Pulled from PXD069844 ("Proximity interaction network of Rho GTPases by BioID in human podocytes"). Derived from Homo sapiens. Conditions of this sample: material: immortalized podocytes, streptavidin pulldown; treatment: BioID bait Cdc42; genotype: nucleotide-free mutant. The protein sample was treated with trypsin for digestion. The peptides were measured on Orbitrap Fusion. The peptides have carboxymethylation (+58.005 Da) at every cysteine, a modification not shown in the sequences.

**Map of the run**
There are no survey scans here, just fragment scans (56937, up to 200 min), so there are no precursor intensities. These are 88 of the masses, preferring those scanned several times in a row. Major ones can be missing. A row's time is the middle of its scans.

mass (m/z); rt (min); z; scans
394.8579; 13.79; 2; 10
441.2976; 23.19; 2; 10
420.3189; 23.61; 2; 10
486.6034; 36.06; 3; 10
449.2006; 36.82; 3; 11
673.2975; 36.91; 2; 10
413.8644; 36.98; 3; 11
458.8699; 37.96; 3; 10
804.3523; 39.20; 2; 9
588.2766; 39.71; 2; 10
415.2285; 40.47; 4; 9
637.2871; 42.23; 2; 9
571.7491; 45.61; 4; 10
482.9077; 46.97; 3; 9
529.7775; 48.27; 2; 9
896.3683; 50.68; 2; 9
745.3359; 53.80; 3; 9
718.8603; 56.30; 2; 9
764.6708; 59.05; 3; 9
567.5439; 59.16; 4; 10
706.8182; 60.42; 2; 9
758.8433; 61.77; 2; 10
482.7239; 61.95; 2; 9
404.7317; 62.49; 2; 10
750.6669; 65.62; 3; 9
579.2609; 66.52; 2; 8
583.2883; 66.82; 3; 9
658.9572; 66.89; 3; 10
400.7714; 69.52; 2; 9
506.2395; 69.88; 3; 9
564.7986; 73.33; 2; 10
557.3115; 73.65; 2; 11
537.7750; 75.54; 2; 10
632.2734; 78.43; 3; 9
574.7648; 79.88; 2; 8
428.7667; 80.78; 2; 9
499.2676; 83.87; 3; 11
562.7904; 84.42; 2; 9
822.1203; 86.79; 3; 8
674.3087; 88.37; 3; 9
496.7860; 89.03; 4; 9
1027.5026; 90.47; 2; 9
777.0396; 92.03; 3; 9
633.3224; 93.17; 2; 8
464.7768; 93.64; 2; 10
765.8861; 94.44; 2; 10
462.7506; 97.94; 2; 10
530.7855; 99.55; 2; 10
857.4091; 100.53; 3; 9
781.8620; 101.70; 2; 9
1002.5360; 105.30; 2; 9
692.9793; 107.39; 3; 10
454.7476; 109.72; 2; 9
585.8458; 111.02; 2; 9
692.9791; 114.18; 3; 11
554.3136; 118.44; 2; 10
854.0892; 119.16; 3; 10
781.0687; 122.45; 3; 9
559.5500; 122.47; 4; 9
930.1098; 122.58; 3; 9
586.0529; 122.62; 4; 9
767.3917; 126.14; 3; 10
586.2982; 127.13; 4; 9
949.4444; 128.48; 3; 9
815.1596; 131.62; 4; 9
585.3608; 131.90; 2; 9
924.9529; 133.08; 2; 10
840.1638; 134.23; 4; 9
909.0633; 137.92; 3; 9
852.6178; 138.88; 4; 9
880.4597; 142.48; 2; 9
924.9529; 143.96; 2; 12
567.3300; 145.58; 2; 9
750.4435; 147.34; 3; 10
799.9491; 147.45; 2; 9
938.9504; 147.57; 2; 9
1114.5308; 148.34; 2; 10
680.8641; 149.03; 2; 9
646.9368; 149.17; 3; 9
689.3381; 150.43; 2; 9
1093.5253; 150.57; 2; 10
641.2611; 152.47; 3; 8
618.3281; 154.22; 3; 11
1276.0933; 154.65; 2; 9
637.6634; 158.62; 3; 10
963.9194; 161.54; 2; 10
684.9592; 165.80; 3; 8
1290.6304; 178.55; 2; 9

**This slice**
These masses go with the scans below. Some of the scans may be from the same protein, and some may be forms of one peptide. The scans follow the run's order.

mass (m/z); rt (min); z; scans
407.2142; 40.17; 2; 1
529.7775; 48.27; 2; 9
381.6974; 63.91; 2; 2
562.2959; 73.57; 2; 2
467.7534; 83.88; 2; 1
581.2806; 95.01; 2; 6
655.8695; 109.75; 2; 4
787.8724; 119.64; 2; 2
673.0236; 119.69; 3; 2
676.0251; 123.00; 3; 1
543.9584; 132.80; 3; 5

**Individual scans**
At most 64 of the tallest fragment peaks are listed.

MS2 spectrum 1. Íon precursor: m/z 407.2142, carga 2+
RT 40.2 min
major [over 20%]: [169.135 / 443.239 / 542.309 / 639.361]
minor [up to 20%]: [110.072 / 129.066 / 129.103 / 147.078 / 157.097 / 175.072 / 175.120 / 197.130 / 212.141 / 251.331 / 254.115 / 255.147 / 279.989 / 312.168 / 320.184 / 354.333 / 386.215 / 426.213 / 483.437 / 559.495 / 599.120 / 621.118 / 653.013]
Identified fragments:
y1 +R 175.12
y4 +GGP 386.22
y5 +G 443.24
y6 +V 542.31
y7 +P 639.36
y7++ 320.18
b2 +SS 175.07
y2-NH3 255.15
y3-NH3 312.17
y5-NH3 426.21
b3-H2O 254.12
a2 147.08
int(VG-CO) 129.10
int(VG) 157.10
int(PV-CO) 169.14
int(PV) 197.13
Potential peptides:
* SSPVGGGPR - 0.99
Source protein: Cdc42 effector protein 1 (CDC42EP1, Q00587)

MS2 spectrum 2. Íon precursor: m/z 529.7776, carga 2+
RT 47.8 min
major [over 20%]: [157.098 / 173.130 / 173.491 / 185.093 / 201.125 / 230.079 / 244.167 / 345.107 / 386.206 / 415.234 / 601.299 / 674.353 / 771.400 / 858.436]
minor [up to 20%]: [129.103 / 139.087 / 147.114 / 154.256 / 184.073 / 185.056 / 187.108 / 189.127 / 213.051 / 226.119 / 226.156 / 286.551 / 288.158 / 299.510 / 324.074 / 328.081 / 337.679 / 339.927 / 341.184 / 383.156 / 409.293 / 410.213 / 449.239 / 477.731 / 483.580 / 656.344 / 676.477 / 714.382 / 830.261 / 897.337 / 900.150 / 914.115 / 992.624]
Identified fragments:
y1 +K 147.11
y4 +SQS 449.24
y6 +PQ 674.35
y6++ 337.68
y7 +P 771.40
y7++ 386.21
y8 +S 858.44
b2 +SL 201.13
b3 +S 288.16
y1-H2O 129.10
y6-H2O 656.34
a2 173.13
int(SP-CO) 157.10
int(SP) 185.09
int(PQ) 226.12
Potential peptides:
* SLSPPQSQSK - 0.99
Source protein: BAR/IMD domain-containing adapter protein 2 (BAIAP2, Q9UQB8)
Apparently also in the isolation window: NDDIADGNPK, charge 2, m/z 529.74; its peaks: b2 230.08, y2 244.17, b3 345.11, y4 415.23, y6 601.30, y7 714.38

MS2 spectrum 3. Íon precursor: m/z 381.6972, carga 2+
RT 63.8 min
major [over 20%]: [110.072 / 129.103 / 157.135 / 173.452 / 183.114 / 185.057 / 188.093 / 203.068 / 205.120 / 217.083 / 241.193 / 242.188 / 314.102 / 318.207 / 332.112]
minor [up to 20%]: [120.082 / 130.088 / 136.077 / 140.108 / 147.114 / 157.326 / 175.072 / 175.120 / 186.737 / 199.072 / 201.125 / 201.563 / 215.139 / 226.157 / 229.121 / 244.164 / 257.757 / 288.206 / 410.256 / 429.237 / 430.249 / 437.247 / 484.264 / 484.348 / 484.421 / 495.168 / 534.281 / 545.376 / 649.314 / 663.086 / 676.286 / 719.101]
Identified fragments: -
Potential peptides: not identified

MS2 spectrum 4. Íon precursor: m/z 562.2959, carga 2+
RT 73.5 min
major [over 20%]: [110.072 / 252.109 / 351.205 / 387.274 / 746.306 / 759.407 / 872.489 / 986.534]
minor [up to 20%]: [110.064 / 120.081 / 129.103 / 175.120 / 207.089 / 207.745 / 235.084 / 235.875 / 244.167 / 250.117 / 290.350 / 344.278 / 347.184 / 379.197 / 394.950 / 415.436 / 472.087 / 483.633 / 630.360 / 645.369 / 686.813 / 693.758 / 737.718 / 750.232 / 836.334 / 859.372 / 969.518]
Identified fragments:
y1 +R 175.12
y3 +LV 387.27
y5 +QD 630.36
y6 +E 759.41
y7 +L 872.49
y8 +N 986.53
b2 +HN 252.11
b2-NH3 235.08
b3-H2O 347.18
imm H 110.07
Potential peptides:
* HNLEQDLVR - 0.99
Source protein: Serine/threonine-protein kinase TAO1 (TAOK1, Q7L7X3)

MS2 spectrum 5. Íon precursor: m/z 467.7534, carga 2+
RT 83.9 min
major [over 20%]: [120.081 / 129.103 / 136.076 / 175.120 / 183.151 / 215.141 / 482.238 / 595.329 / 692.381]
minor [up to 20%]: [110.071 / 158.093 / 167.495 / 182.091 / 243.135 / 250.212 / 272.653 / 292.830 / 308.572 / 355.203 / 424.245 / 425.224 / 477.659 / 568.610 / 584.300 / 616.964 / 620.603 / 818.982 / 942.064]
Identified fragments:
y1 +R 175.12
y3 +SY 425.22
y4 +G 482.24
y5 +L 595.33
y6 +P 692.38
b2 +LE 243.14
y1-NH3 158.09
a2 215.14
int(PLGS) 355.20
imm Y 136.08
Potential peptides:
* LEPLGSYR - 0.98
Source protein: Receptor-type tyrosine-protein phosphatase eta (PTPRJ, Q12913)

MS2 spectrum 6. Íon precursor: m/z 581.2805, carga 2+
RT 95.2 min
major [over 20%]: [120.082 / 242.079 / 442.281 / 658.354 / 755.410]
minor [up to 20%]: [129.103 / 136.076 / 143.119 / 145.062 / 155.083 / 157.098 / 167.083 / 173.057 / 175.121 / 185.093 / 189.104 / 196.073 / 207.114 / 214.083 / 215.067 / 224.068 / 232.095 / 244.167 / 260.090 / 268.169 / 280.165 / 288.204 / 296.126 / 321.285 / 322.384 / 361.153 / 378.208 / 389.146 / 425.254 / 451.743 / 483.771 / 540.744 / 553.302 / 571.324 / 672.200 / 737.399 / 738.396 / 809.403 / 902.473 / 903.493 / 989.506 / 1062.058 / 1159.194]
Identified fragments:
y1 +R 175.12
y2 +L 288.20
y4 +PG 442.28
y5 +E 571.32
y6 +S 658.35
y7 +P 755.41
y7++ 378.21
y8 +F 902.47
y8++ 451.74
y9 +S 989.51
b2 +DG 173.06
b3 +S 260.09
y4-NH3 425.25
y7-H2O 737.40
b3-H2O 242.08
b4-H2O 389.15
a2 145.06
a3 232.10
int(PG) 155.08
int(PS-CO) 157.10
int(PS-H2O) 167.08
int(PS) 185.09
int(PGL) 268.17
imm F 120.08
Potential peptides:
* DGSFPSEPGLR - 0.99
Source protein: Cdc42 effector protein 1 (CDC42EP1, Q00587)

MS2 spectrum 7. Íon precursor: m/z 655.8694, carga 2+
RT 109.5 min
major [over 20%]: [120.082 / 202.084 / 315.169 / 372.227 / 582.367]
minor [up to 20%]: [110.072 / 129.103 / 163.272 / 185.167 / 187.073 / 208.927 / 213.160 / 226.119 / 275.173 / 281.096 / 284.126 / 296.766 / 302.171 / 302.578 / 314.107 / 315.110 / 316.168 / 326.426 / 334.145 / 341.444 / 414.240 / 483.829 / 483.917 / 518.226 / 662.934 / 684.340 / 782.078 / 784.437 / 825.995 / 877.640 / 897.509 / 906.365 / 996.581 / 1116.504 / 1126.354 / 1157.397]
Identified fragments:
y3 +GAK 275.17
y4 +P 372.23
y6 +PI 582.37
y9 +ISD 897.51
y10 +V 996.58
b2 +SN 202.08
b3 +L 315.17
b4 +V 414.24
y1-H2O 129.10
int(LV-CO) 185.17
int(LV) 213.16
int(PGA) 226.12
Potential peptides:
* SNLVISDPIPGAK - 0.99
Source protein: BAR/IMD domain-containing adapter protein 2 (BAIAP2, Q9UQB8)

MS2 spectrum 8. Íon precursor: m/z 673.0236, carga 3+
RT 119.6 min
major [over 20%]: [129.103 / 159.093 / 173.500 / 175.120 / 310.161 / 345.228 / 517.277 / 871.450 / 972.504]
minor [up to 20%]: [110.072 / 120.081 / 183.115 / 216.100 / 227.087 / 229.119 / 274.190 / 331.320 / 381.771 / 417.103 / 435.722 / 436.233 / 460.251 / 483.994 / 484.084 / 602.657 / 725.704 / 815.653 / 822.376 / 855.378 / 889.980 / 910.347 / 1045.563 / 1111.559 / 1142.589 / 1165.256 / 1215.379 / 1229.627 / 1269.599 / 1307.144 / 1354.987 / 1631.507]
Identified fragments:
y1 +R 175.12
y2 +V 274.19
y3 +A 345.23
y4 +D 460.25
y5 +G 517.28
y6 +K[Biotin] 871.45
y6++ 436.23
y7 +T 972.50
y9 +GL 1142.59
y10 +S 1229.63
b10 1045.56
int(LD) 229.12
imm F 120.08
Potential peptides:
* GKLDVQFSGLTK[Biotin]GDAVR - 0.90
Source protein: Filamin-A (FLNA, P21333)

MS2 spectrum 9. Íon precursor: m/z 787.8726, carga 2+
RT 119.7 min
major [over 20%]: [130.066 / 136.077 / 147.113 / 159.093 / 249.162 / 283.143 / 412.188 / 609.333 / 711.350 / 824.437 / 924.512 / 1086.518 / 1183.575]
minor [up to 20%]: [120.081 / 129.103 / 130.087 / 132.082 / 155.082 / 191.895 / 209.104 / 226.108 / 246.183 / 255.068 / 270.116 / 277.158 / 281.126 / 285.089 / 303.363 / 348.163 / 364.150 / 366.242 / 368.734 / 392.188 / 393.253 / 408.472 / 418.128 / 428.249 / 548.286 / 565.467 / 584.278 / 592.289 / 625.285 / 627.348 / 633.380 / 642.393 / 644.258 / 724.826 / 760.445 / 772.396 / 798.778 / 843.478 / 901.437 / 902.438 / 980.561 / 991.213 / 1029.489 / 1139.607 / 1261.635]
Identified fragments:
y1 +K 147.11
y2 +V 246.18
y3 +F 393.25
y5 +SE 609.33
y6 +Y 772.40
y7 +E 901.44
y8 +Q 1029.49
y9 +G 1086.52
y10 +P 1183.58
y10++ 592.29
b2 +LY 277.16
b3 +D 392.19
y1-H2O 129.10
y1-NH3 130.09
a2 249.16
int(PG) 155.08
int(PGQ) 283.14
int(PGQE) 412.19
imm F 120.08
imm Y 136.08
y7 isotope 902.44
Potential peptides:
* LYDPGQEYSEFVK - 0.99
Source protein: Rho GTPase-activating protein 29 (ARHGAP29, Q52LW3)

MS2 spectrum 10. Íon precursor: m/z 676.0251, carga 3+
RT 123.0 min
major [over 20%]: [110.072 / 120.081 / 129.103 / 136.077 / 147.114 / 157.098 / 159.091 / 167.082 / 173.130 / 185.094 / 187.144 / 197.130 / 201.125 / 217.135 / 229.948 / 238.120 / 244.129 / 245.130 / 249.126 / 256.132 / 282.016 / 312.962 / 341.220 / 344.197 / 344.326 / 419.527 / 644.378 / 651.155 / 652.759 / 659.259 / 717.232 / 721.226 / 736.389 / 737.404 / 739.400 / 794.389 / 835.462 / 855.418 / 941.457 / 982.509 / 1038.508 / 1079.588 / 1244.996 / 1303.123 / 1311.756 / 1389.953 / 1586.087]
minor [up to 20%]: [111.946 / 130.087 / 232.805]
Identified fragments: -
Potential peptides: no reliable match

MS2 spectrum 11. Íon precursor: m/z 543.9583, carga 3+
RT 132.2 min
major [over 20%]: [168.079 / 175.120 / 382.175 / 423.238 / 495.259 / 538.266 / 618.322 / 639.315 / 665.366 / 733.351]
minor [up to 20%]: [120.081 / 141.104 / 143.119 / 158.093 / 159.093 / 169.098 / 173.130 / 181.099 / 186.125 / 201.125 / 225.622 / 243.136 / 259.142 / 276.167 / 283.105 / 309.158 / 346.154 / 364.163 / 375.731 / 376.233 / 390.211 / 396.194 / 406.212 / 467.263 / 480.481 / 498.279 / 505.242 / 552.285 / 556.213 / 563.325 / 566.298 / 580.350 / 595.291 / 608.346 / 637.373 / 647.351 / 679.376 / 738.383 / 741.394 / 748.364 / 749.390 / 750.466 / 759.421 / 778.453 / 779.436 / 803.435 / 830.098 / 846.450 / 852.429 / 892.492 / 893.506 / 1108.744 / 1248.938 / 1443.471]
Identified fragments: -
Potential peptides: not identified

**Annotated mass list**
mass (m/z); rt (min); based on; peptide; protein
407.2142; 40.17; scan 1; SSPVGGGPR; CDC42EP1
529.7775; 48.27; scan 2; SLSPPQSQSK; BAIAP2
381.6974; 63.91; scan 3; no label; -
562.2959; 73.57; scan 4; HNLEQDLVR; TAOK1
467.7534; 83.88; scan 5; LEPLGSYR; PTPRJ
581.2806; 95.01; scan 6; DGSFPSEPGLR; CDC42EP1
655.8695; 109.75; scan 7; SNLVISDPIPGAK; BAIAP2
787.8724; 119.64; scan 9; LYDPGQEYSEFVK; ARHGAP29
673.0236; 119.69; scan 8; GKLDVQFSGLTK[Biotin]GDAVR; FLNA
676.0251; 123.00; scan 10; no label; -
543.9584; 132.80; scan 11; no label; -

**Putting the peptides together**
- Scans 1 and 6: 2 peptides of Cdc42 effector protein 1 (CDC42EP1, Q00587). These scans cover residues 178-188 and 302-310 of its 391 residues.
- Scans 2 and 7: 2 peptides of BAR/IMD domain-containing adapter protein 2 (BAIAP2, Q9UQB8). These scans cover residues 263-275 and 323-332 of its 552 residues.